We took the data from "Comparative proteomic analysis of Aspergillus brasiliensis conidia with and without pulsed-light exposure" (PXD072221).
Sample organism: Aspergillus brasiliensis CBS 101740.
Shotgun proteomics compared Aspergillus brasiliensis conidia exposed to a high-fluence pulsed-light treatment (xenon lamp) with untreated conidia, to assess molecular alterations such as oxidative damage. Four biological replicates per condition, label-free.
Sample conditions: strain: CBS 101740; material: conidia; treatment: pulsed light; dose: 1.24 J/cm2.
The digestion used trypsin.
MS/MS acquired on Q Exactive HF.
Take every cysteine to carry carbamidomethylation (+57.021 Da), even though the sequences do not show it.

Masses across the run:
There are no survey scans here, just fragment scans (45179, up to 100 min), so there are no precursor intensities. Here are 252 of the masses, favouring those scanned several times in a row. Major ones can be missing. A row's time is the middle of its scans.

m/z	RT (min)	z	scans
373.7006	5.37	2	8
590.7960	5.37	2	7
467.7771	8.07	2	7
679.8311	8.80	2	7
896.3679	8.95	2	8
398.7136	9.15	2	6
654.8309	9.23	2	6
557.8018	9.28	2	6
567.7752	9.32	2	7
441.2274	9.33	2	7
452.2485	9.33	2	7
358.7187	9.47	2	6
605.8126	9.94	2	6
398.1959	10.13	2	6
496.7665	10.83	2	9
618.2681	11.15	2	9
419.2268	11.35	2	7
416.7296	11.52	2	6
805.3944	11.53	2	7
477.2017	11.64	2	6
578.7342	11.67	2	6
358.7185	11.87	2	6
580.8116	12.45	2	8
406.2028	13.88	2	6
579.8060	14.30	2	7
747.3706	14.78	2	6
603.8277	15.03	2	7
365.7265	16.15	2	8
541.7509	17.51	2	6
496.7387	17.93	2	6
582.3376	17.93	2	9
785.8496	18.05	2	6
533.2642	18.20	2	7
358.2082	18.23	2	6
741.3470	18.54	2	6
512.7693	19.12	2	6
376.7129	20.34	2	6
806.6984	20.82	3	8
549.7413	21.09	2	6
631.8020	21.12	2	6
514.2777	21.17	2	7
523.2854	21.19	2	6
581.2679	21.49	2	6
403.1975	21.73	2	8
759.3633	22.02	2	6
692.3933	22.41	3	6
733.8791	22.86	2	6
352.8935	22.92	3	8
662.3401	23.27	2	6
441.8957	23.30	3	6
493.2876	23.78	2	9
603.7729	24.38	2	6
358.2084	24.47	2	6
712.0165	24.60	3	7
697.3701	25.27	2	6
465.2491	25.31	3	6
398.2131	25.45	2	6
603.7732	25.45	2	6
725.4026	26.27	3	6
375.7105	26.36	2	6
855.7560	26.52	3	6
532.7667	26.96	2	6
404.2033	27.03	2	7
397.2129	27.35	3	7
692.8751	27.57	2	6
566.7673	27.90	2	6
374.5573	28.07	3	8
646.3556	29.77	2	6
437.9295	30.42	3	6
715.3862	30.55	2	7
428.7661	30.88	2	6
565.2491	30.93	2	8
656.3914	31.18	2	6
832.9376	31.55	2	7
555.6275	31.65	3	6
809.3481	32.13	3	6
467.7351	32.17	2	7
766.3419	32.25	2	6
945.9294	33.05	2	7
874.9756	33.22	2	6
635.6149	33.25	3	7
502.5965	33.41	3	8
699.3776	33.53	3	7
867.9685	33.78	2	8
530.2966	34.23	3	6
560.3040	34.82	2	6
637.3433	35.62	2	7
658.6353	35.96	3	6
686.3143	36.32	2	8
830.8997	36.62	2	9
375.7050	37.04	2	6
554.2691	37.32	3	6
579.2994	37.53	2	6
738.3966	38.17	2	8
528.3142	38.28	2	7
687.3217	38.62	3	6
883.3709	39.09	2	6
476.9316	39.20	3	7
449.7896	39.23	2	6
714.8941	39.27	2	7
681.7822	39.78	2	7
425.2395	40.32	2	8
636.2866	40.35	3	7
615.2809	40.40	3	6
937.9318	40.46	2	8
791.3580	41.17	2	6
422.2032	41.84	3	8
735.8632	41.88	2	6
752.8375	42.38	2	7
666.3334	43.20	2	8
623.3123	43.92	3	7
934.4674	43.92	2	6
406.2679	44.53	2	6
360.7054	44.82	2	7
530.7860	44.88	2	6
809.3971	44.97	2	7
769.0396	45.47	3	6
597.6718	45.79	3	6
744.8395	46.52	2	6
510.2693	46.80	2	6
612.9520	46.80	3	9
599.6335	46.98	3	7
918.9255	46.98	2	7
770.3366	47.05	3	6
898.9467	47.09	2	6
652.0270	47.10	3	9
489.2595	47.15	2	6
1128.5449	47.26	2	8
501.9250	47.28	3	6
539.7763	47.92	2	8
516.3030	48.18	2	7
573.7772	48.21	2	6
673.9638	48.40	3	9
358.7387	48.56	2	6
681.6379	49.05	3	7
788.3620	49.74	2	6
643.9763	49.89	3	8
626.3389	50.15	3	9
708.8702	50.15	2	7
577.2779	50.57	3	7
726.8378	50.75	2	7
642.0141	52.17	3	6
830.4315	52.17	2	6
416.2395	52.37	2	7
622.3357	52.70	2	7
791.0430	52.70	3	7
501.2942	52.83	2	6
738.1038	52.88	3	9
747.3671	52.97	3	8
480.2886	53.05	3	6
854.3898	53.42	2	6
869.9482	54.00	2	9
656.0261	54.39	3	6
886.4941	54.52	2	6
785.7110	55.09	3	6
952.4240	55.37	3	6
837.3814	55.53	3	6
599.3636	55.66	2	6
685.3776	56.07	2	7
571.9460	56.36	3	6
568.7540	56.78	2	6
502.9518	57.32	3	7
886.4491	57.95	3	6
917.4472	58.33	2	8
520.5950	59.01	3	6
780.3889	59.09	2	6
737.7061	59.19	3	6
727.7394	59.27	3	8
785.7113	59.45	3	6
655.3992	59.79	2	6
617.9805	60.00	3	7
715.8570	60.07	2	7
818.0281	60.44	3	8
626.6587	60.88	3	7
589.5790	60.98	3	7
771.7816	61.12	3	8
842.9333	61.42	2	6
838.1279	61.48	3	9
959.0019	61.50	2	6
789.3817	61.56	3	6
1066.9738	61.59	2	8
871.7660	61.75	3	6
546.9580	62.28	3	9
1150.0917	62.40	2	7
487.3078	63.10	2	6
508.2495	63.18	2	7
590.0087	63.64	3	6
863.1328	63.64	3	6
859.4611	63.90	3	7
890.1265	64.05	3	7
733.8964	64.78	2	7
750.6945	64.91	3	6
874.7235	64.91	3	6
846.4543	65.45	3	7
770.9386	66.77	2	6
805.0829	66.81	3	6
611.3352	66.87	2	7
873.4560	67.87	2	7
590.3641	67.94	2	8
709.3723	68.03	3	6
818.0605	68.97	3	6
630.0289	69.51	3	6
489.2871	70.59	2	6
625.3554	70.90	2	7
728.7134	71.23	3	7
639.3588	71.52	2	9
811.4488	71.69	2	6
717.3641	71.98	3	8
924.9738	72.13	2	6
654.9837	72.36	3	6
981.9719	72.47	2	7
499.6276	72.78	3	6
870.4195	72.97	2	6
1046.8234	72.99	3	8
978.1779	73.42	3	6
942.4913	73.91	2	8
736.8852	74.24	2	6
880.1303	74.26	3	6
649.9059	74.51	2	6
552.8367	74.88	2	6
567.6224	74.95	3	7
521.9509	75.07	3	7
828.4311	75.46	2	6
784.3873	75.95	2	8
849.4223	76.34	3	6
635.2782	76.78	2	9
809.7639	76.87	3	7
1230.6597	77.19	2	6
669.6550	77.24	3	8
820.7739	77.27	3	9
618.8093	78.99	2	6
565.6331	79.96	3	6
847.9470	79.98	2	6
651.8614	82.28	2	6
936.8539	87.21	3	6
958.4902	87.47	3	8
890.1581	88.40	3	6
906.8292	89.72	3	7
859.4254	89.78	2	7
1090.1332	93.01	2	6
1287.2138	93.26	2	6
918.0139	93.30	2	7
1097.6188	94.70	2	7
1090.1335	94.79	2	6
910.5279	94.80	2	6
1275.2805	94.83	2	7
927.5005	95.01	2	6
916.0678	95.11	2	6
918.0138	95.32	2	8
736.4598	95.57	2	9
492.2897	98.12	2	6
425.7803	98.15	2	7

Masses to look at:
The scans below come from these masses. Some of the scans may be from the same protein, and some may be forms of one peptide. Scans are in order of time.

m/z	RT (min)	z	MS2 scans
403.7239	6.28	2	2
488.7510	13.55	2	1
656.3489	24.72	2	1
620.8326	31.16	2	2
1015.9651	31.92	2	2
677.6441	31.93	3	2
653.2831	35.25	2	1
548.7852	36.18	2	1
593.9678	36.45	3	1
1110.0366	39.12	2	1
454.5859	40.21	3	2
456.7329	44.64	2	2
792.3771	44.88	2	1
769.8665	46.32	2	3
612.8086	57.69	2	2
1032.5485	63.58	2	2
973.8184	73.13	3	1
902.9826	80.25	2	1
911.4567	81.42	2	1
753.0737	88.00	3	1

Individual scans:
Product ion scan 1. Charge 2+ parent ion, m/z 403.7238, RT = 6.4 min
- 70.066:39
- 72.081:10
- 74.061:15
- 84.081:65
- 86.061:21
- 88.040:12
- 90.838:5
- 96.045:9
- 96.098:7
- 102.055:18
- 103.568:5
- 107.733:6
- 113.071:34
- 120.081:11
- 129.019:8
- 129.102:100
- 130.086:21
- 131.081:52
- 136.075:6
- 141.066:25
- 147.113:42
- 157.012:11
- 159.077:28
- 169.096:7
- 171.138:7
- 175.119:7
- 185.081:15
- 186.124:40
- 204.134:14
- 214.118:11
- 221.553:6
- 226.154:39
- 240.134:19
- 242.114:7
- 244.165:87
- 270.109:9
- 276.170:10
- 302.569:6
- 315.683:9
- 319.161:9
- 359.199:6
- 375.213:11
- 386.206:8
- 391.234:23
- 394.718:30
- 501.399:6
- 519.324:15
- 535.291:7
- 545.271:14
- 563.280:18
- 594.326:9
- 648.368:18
What each peak is: 147.11 [y1+], 244.17 [y2+], 391.23 [y3+], 519.32 [y4+], 648.37 [y5+], 375.21 [y6++], 159.08 [b2+], 563.28 [b5+], 129.10 [y1-H2O+], 130.09 [y1-NH3+], 226.15 [y2-H2O+], 315.68 [y5-H2O++], 141.07 [b2-H2O+], 270.11 [b3-H2O+], 545.27 [b5-H2O+], 131.08 [a2+], 394.72 [precursor-H2O++], 276.17 [internal KF], 70.07 [imm P], 74.06 [imm T], 84.08 [imm K-NH3], 102.06 [imm E], 120.08 [imm F]
Proposed peptide: GTEKFPK 0.99
From: D-xylose reductase [NAD(P)H] (ASPBRDRAFT_174976, A0A1L9UR43)

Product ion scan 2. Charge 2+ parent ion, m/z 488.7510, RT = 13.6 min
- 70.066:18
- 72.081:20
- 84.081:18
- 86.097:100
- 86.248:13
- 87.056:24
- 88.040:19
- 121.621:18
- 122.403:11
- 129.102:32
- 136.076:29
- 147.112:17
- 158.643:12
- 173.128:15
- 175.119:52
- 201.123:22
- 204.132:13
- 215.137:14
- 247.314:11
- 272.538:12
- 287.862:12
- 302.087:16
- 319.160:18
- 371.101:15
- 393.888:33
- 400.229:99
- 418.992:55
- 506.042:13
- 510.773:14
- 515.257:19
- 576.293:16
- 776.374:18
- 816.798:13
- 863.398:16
What each peak is: 147.11 [y1+], 204.13 [y2+], 319.16 [y3+], 576.29 [y6+], 776.37 [y8+], 863.40 [y9+], 201.12 [b2+], 129.10 [y1-H2O+], 173.13 [a2+], 72.08 [imm V], 84.08 [imm K-NH3], 86.10 [imm L/I], 88.04 [imm D]
Proposed peptide: LSAETGVDGK 0.99
From: Transcription elongation factor SPT5 (ASPBRDRAFT_605513, A0A1L9UHM2)

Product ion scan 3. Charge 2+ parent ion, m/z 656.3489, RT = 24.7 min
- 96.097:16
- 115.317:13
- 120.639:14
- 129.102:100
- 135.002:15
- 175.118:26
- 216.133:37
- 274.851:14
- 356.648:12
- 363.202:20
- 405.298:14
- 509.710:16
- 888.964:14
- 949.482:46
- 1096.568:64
What each peak is: 175.12 [y1+], 949.48 [y9+], 1096.57 [y10+], 216.13 [b2+], 363.20 [b3+]
Proposed peptide: SKFSSSEVTALR 0.90
From: Uncharacterized protein (ASPBRDRAFT_180929, A0A1L9UGB3)

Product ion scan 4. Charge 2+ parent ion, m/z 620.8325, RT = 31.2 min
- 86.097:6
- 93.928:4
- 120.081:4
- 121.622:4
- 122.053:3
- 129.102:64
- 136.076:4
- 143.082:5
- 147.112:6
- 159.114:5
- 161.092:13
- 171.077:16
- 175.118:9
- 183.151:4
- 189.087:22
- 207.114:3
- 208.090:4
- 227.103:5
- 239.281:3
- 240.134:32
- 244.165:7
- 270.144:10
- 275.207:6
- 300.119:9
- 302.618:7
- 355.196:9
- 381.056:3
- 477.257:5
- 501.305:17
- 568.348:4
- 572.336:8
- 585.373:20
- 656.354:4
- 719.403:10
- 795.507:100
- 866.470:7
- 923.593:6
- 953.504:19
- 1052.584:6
What each peak is: 147.11 [y1+], 275.21 [y2+], 501.31 [y4+], 572.34 [y5+], 719.40 [y6+], 866.47 [y7+], 953.50 [y8+], 477.26 [y8++], 1052.58 [y9+], 189.09 [b2+], 129.10 [y1-H2O+], 171.08 [b2-H2O+], 270.14 [b3-H2O+], 161.09 [a2+], 355.20 [internal PEK], 120.08 [imm F]
Proposed peptide: TSVSFFAPEKK 0.99
From: Eukaryotic translation initiation factor 3 subunit B (PRT1, A0A1L9UT52)

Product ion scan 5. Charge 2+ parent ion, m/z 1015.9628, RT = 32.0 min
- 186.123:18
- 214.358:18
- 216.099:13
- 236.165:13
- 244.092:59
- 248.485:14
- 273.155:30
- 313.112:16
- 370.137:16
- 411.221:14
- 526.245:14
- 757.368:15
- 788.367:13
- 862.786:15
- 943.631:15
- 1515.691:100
What each peak is: 411.22 [y3+], 526.25 [y4+], 788.37 [y6+], 1515.69 [y13+], 244.09 [b2+], 313.11 [b3-H2O+], 370.14 [b4-H2O+], 216.10 [a2+], 186.12 [internal GK], 273.16 [internal SGK]
Proposed peptide: NESGKPAVEDTDYVDTYK 0.90
From: D-xylose reductase [NAD(P)H] (ASPBRDRAFT_174976, A0A1L9UR43)

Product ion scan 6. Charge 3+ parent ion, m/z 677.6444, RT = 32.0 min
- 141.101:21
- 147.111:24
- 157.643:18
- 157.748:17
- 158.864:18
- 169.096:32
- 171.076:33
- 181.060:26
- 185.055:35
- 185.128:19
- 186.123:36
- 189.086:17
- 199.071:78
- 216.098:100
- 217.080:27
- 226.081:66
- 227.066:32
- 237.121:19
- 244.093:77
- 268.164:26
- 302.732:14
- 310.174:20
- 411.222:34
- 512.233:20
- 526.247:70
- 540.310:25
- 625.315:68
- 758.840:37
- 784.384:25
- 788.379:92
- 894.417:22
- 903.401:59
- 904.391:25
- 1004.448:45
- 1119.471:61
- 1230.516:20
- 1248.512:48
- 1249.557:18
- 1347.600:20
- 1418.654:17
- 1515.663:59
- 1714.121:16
Same neutral mass as scan 5, at another charge and at about the same time. Recurring here: scan 5's b2+, y3+, y4+, y6+ and y13+.
What each peak is: 147.11 [y1+], 310.17 [y2+], 411.22 [y3+], 526.25 [y4+], 625.32 [y5+], 788.38 [y6+], 903.40 [y7+], 1004.45 [y8+], 1119.47 [y9+], 1248.51 [y10+], 1347.60 [y11+], 1418.65 [y12+], 1515.66 [y13+], 894.42 [y16++], 244.09 [b2+], 1230.52 [y10-H2O+], 226.08 [b2-H2O+], 227.07 [b2-NH3+], 216.10 [a2+], 141.10 [internal PA-CO], 169.10 [internal PA], 186.12 [internal GK], 189.09 [internal ES-CO], 199.07 [internal ES-H2O], 217.08 [internal ES], 268.16 [internal PAV], 512.23 [internal PAVED]
Proposed peptide: NESGKPAVEDTDYVDTYK 0.99
From: D-xylose reductase [NAD(P)H] (ASPBRDRAFT_174976, A0A1L9UR43)

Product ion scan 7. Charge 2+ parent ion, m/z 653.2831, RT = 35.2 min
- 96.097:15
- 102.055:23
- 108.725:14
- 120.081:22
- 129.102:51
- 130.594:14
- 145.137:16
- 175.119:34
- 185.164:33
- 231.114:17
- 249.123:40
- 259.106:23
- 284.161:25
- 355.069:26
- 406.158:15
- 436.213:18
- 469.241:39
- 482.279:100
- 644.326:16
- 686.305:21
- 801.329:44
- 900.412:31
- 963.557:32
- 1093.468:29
What each peak is: 175.12 [y1+], 436.21 [y4+], 686.31 [y6+], 801.33 [y7+], 900.41 [y8+], 406.16 [b3+], 259.11 [b2-H2O+], 102.06 [a1+], 249.12 [a2+], 120.08 [imm F]
Proposed peptide: EFEVDSYSSSR 0.99
From: Splicing factor U2AF subunit (ASPBRDRAFT_42089, A0A1L9UL63)

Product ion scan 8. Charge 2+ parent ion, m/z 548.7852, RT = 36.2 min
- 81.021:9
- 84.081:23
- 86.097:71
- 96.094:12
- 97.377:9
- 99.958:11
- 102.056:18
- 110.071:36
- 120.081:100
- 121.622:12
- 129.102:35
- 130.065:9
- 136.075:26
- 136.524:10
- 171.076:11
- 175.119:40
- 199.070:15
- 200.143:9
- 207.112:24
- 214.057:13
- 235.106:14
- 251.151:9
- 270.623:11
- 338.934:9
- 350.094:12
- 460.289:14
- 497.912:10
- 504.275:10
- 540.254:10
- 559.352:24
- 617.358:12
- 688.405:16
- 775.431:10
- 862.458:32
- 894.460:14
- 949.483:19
What each peak is: 175.12 [y1+], 460.29 [y4+], 559.35 [y5+], 688.41 [y6+], 775.43 [y7+], 862.46 [y8+], 949.48 [y9+], 235.11 [b2+], 207.11 [a2+], 86.10 [imm L/I], 102.06 [imm E], 120.08 [imm F]
Proposed peptide: FSSSEVTALR 0.99
From: Uncharacterized protein (ASPBRDRAFT_180929, A0A1L9UGB3)

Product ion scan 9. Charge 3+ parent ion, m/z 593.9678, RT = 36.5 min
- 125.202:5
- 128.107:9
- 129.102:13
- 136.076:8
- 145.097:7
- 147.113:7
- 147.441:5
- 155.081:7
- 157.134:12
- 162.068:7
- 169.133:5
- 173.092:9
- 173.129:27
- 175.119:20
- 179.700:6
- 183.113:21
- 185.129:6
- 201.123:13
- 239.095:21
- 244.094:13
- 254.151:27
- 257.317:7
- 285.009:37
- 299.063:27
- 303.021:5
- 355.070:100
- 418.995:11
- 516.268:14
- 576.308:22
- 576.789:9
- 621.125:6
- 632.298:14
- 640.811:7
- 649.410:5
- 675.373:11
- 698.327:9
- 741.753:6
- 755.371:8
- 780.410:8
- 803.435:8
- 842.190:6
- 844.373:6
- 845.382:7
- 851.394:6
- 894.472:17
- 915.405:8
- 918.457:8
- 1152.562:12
What each peak is: 175.12 [y1+], 576.31 [y5+], 675.37 [y6+], 803.44 [y7+], 918.46 [y8+], 1152.56 [y10+], 576.79 [y10++], 640.81 [y11++], 698.33 [y12++], 201.12 [b2+], 632.30 [y11-NH3++], 183.11 [b2-H2O+], 254.15 [b3-H2O+], 173.13 [a2+]
Proposed peptide: VTAIDQSFDQVGTKDR 0.99
From: Succinate dehydrogenase [ubiquinone] flavoprotein subunit, mitochondrial (ASPBRDRAFT_71746, A0A1L9UVK9)

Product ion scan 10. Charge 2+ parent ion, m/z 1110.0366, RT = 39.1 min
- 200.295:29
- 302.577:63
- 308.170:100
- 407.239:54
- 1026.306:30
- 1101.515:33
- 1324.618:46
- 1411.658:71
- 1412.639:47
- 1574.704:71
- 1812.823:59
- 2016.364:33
What each peak is: 1324.62 [y11+], 1411.66 [y12+], 1574.70 [y13+], 1812.82 [y15+], 308.17 [b3+], 407.24 [b4+], 1101.52 [precursor-NH3++]
Proposed peptide: GIHVTHYSPFGNQNELYSR 0.90
From: D-xylose reductase [NAD(P)H] (ASPBRDRAFT_174976, A0A1L9UR43)

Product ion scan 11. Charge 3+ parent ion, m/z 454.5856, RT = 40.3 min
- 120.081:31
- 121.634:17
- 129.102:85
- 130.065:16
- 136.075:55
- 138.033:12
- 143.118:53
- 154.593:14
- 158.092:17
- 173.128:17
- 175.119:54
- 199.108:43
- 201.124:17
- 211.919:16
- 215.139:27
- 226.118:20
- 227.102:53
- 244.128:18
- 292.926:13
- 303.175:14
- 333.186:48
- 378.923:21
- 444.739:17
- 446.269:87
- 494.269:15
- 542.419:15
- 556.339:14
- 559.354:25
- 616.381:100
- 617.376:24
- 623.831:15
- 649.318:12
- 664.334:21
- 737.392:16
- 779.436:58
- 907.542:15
What each peak is: nothing assigned
Proposed peptide: none found

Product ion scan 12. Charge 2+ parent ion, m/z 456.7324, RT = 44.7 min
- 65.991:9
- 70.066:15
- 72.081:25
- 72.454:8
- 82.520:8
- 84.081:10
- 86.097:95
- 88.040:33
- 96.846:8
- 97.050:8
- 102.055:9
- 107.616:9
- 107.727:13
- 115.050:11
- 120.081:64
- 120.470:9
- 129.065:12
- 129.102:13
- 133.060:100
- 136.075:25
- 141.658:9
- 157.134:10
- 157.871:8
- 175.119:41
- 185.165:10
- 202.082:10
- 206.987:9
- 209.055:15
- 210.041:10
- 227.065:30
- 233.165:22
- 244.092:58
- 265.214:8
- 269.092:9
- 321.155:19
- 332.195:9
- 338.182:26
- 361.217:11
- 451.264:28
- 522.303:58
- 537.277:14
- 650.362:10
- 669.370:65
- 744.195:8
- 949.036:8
What each peak is: 175.12 [y1+], 338.18 [y2+], 451.26 [y3+], 522.30 [y4+], 669.37 [y5+], 244.09 [b2+], 321.16 [y2-NH3+], 227.07 [b2-NH3+], 88.04 [a1+], 332.20 [internal FAL], 86.10 [imm L/I], 120.08 [imm F], 136.08 [imm Y]
Proposed peptide: DQFALYR 0.99
From: Eukaryotic translation initiation factor 3 subunit B (PRT1, A0A1L9UT52)

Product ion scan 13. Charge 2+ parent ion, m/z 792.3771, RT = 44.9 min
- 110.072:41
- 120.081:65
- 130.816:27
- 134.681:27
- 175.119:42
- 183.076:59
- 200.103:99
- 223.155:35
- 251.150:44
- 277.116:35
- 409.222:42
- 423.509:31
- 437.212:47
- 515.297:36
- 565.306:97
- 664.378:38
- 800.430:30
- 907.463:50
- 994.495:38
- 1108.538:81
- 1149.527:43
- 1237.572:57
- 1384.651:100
What each peak is: 175.12 [y1+], 409.22 [y3+], 565.31 [y5+], 664.38 [y6+], 907.46 [y8+], 994.50 [y9+], 1108.54 [y10+], 1237.57 [y11+], 1384.65 [y12+], 200.10 [b2+], 183.08 [b2-NH3+], 277.12 [internal FE], 120.08 [imm F]
Proposed peptide: AQFENSNEVGVFSR 0.99
From: Eukaryotic translation initiation factor 6 (TIF6, A0A1L9UAM3)

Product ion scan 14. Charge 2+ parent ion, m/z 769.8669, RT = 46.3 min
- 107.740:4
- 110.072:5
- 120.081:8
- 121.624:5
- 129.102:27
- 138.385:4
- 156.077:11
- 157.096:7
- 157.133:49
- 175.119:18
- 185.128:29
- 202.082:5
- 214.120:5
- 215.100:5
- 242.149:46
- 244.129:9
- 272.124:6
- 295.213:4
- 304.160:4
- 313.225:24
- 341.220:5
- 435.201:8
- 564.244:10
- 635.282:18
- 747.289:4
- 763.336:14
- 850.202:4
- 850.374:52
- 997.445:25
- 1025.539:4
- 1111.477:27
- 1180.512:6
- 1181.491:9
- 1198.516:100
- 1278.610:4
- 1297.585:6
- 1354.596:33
What each peak is: 175.12 [y1+], 304.16 [y2+], 435.20 [y3+], 564.24 [y4+], 635.28 [y5+], 763.34 [y6+], 850.37 [y7+], 997.45 [y8+], 1111.48 [y9+], 1198.52 [y10+], 1297.59 [y11+], 1354.60 [y12+], 185.13 [b2+], 242.15 [b3+], 341.22 [b4+], 1180.51 [y10-H2O+], 1181.49 [y10-NH3+], 157.13 [a2+], 313.23 [a4+], 129.10 [internal GV-CO], 157.10 [internal GV], 202.08 [internal SN], 244.13 [internal GVS], 120.08 [imm F]
Proposed peptide: AIGVSNFSQAEMER 0.99
From: D-xylose reductase [NAD(P)H] (ASPBRDRAFT_174976, A0A1L9UR43)

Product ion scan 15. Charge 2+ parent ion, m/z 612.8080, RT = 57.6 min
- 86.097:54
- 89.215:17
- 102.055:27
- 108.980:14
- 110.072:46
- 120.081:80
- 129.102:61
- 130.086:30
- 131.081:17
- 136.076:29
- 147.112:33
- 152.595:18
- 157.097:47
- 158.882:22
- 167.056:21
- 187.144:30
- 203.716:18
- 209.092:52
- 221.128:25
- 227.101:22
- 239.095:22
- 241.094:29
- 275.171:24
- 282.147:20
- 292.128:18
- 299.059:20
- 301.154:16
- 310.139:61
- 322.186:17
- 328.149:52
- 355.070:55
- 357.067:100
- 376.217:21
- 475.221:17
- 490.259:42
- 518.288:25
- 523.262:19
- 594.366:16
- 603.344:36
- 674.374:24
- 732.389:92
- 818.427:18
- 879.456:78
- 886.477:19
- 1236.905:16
What each peak is: 147.11 [y1+], 275.17 [y3+], 376.22 [y4+], 490.26 [y5+], 603.34 [y6+], 732.39 [y7+], 879.46 [y8+], 129.10 [y1-H2O+], 130.09 [y1-NH3+], 227.10 [b2-H2O+], 328.15 [b3-H2O+], 475.22 [b4-H2O+], 86.10 [imm L/I], 102.06 [imm E], 120.08 [imm F]
Proposed peptide: [+42.0106]-TTTFELNTGAK 0.99
From: D-xylose reductase [NAD(P)H] (ASPBRDRAFT_174976, A0A1L9UR43)

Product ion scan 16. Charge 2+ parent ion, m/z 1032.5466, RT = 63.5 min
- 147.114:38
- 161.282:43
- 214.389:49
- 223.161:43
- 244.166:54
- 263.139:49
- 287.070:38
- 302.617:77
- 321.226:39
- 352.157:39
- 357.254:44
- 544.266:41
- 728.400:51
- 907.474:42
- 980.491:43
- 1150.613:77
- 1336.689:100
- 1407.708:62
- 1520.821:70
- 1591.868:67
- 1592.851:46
What each peak is: 147.11 [y1+], 244.17 [y2+], 357.25 [y3+], 1150.61 [y11+], 1336.69 [y12+], 1520.82 [y14+], 1591.87 [y15+], 544.27 [b6+], 728.40 [b8+]
Proposed peptide: SSAQVALAWGINEGHSVLPK 0.90
From: D-xylose reductase [NAD(P)H] (ASPBRDRAFT_174976, A0A1L9UR43)

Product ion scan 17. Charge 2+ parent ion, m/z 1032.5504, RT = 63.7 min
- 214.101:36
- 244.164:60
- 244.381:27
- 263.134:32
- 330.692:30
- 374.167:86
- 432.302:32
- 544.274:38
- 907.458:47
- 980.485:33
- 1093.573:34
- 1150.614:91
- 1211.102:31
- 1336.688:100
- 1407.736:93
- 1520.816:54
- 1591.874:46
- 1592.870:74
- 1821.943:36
The same precursor as scan 16 and at about the same time. Recurring here: scan 16's b6+, y2+, y11+, y12+, y14+ and y15+.
What each peak is: 244.16 [y2+], 1150.61 [y11+], 1336.69 [y12+], 1407.74 [y13+], 1520.82 [y14+], 1591.87 [y15+], 374.17 [b4+], 544.27 [b6+], 1592.87 [y15+ iso1]
Proposed peptide: SSAQVALAWGINEGHSVLPK 0.90
From: D-xylose reductase [NAD(P)H] (ASPBRDRAFT_174976, A0A1L9UR43)

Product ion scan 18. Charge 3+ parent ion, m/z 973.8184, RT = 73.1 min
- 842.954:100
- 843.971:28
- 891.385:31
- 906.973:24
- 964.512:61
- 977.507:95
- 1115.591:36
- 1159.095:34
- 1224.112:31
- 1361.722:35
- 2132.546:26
What each peak is: 842.95 [y15++], 977.51 [y18++], 1115.59 [y20++], 1159.10 [y21++]
Proposed peptide: NSAAEESYLPGDPVEVFRGEQQGLIGR as its M+1 isotope 0.60
From: Transcription elongation factor SPT5 (ASPBRDRAFT_605513, A0A1L9UHM2), if the peptide is right

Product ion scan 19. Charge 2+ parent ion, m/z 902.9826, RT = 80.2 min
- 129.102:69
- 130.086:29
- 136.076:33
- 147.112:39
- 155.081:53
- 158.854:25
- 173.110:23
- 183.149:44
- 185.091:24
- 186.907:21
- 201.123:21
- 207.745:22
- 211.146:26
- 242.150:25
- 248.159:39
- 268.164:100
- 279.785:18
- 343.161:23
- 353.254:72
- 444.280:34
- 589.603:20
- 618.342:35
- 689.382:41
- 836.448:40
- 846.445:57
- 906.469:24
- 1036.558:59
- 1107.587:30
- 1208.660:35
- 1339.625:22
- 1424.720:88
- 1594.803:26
What each peak is: 147.11 [y1+], 248.16 [y2+], 618.34 [y6+], 689.38 [y7+], 836.45 [y8+], 1036.56 [y10+], 1107.59 [y11+], 1208.66 [y12+], 1424.72 [y14+], 1594.80 [y16+], 846.45 [y17++], 211.15 [b2+], 268.16 [b3+], 129.10 [y1-H2O+], 130.09 [y1-NH3+], 183.15 [a2+], 155.08 [internal PG], 201.12 [internal IS], 343.16 [internal AGVD]
Proposed peptide: LPGISETASIFAGVDVTK 0.90
From: Succinate dehydrogenase [ubiquinone] flavoprotein subunit, mitochondrial (ASPBRDRAFT_71746, A0A1L9UVK9)

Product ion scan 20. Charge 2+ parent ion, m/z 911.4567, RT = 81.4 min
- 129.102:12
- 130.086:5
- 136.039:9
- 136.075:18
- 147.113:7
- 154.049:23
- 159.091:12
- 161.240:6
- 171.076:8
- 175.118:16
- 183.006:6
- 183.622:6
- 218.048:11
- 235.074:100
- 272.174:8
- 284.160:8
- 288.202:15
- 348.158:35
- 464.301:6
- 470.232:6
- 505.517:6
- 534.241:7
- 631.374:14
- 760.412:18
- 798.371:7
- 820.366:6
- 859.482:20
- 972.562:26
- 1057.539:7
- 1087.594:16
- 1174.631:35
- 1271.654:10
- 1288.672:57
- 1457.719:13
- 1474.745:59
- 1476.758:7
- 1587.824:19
What each peak is: 175.12 [y1+], 288.20 [y2+], 631.37 [y5+], 760.41 [y6+], 859.48 [y7+], 972.56 [y8+], 1087.59 [y9+], 1174.63 [y10+], 1288.67 [y11+], 1474.75 [y12+], 1587.82 [y13+], 235.07 [b2+], 348.16 [b3+], 534.24 [b4+], 1271.65 [y11-NH3+], 1457.72 [y12-NH3+], 171.08 [b2-CH4SO+], 284.16 [b3-CH4SO+], 159.09 [imm W]
Proposed peptide: SM[+15.9949]IWNSDLVETLELR 0.99
From: Succinate dehydrogenase [ubiquinone] flavoprotein subunit, mitochondrial (ASPBRDRAFT_71746, A0A1L9UVK9)

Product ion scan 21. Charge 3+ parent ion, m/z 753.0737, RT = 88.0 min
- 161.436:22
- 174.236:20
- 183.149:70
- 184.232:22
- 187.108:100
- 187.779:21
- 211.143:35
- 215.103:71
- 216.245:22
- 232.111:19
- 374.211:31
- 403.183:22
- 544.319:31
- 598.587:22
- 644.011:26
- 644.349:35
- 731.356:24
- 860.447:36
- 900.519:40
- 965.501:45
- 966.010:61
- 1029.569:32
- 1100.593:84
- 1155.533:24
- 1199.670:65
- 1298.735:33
What each peak is: 544.32 [y5+], 900.52 [y8+], 1029.57 [y9+], 1100.59 [y10+], 1199.67 [y11+], 1298.74 [y12+], 860.45 [y15++], 965.50 [y17++], 644.01 [y17+++], 215.10 [b2+], 187.11 [a2+], 183.15 [internal LP-CO], 211.14 [internal LP], 731.36 [internal PLYEEV], 644.35 [y17+++ iso1], 966.01 [y17++ iso1]
Proposed peptide: DVLPLYEEVVAEVEKLNAAR 0.90
From: Uncharacterized protein (ASPBRDRAFT_180929, A0A1L9UGB3)

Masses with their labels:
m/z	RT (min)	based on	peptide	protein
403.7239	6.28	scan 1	GTEKFPK	D-xylose reductase [NAD(P)H] (A0A1L9UR43)
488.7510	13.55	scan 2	LSAETGVDGK	Transcription elongation factor SPT5 (A0A1L9UHM2)
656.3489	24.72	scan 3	SKFSSSEVTALR	Uncharacterized protein (A0A1L9UGB3)
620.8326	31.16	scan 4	TSVSFFAPEKK	PRT1
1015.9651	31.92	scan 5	NESGKPAVEDTDYVDTYK	D-xylose reductase [NAD(P)H] (A0A1L9UR43)
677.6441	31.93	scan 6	NESGKPAVEDTDYVDTYK	D-xylose reductase [NAD(P)H] (A0A1L9UR43)
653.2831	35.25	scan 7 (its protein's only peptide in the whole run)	EFEVDSYSSSR	Splicing factor U2AF subunit (A0A1L9UL63) (rests on one peptide)
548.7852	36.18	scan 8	FSSSEVTALR	Uncharacterized protein (A0A1L9UGB3)
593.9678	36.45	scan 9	VTAIDQSFDQVGTKDR	Succinate dehydrogenase [ubiquinone] flavoprotein subunit, mitochondrial (A0A1L9UVK9)
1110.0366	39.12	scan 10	GIHVTHYSPFGNQNELYSR	D-xylose reductase [NAD(P)H] (A0A1L9UR43)
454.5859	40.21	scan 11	not assigned	-
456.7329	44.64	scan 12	DQFALYR	PRT1
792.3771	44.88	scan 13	AQFENSNEVGVFSR	TIF6
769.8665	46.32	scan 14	AIGVSNFSQAEMER	D-xylose reductase [NAD(P)H] (A0A1L9UR43)
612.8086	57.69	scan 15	[+42.0106]-TTTFELNTGAK	D-xylose reductase [NAD(P)H] (A0A1L9UR43)
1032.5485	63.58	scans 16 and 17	SSAQVALAWGINEGHSVLPK	D-xylose reductase [NAD(P)H] (A0A1L9UR43)
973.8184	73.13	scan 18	NSAAEESYLPGDPVEVFRGEQQGLIGR as its M+1 isotope (uncertain)	Transcription elongation factor SPT5 (A0A1L9UHM2), if the peptide is right
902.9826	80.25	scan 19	LPGISETASIFAGVDVTK	Succinate dehydrogenase [ubiquinone] flavoprotein subunit, mitochondrial (A0A1L9UVK9)
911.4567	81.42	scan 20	SM[+15.9949]IWNSDLVETLELR	Succinate dehydrogenase [ubiquinone] flavoprotein subunit, mitochondrial (A0A1L9UVK9)
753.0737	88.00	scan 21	DVLPLYEEVVAEVEKLNAAR	Uncharacterized protein (A0A1L9UGB3)

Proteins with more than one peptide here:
- Scans 1, 5, 6, 10, 14, 15, 16 and 17: 6 peptides of D-xylose reductase [NAD(P)H] (ASPBRDRAFT_174976, A0A1L9UR43). These scans cover residues 2-12, 114-138, 151-164, 197-215 and 238-257 of its 311 residues.
- Scans 3, 8 and 21: 3 peptides of Uncharacterized protein (ASPBRDRAFT_180929, A0A1L9UGB3). These scans cover residues 43-62 and 202-213 of its 444 residues.
- Scans 4 and 12: 2 peptides of Eukaryotic translation initiation factor 3 subunit B (PRT1, A0A1L9UT52). These scans cover residues 165-171 and 490-500 of its 740 residues.
- Scans 9, 19 and 20: 3 peptides of Succinate dehydrogenase [ubiquinone] flavoprotein subunit, mitochondrial (ASPBRDRAFT_71746, A0A1L9UVK9). These scans cover residues 378-395 and 538-568 of its 646 residues.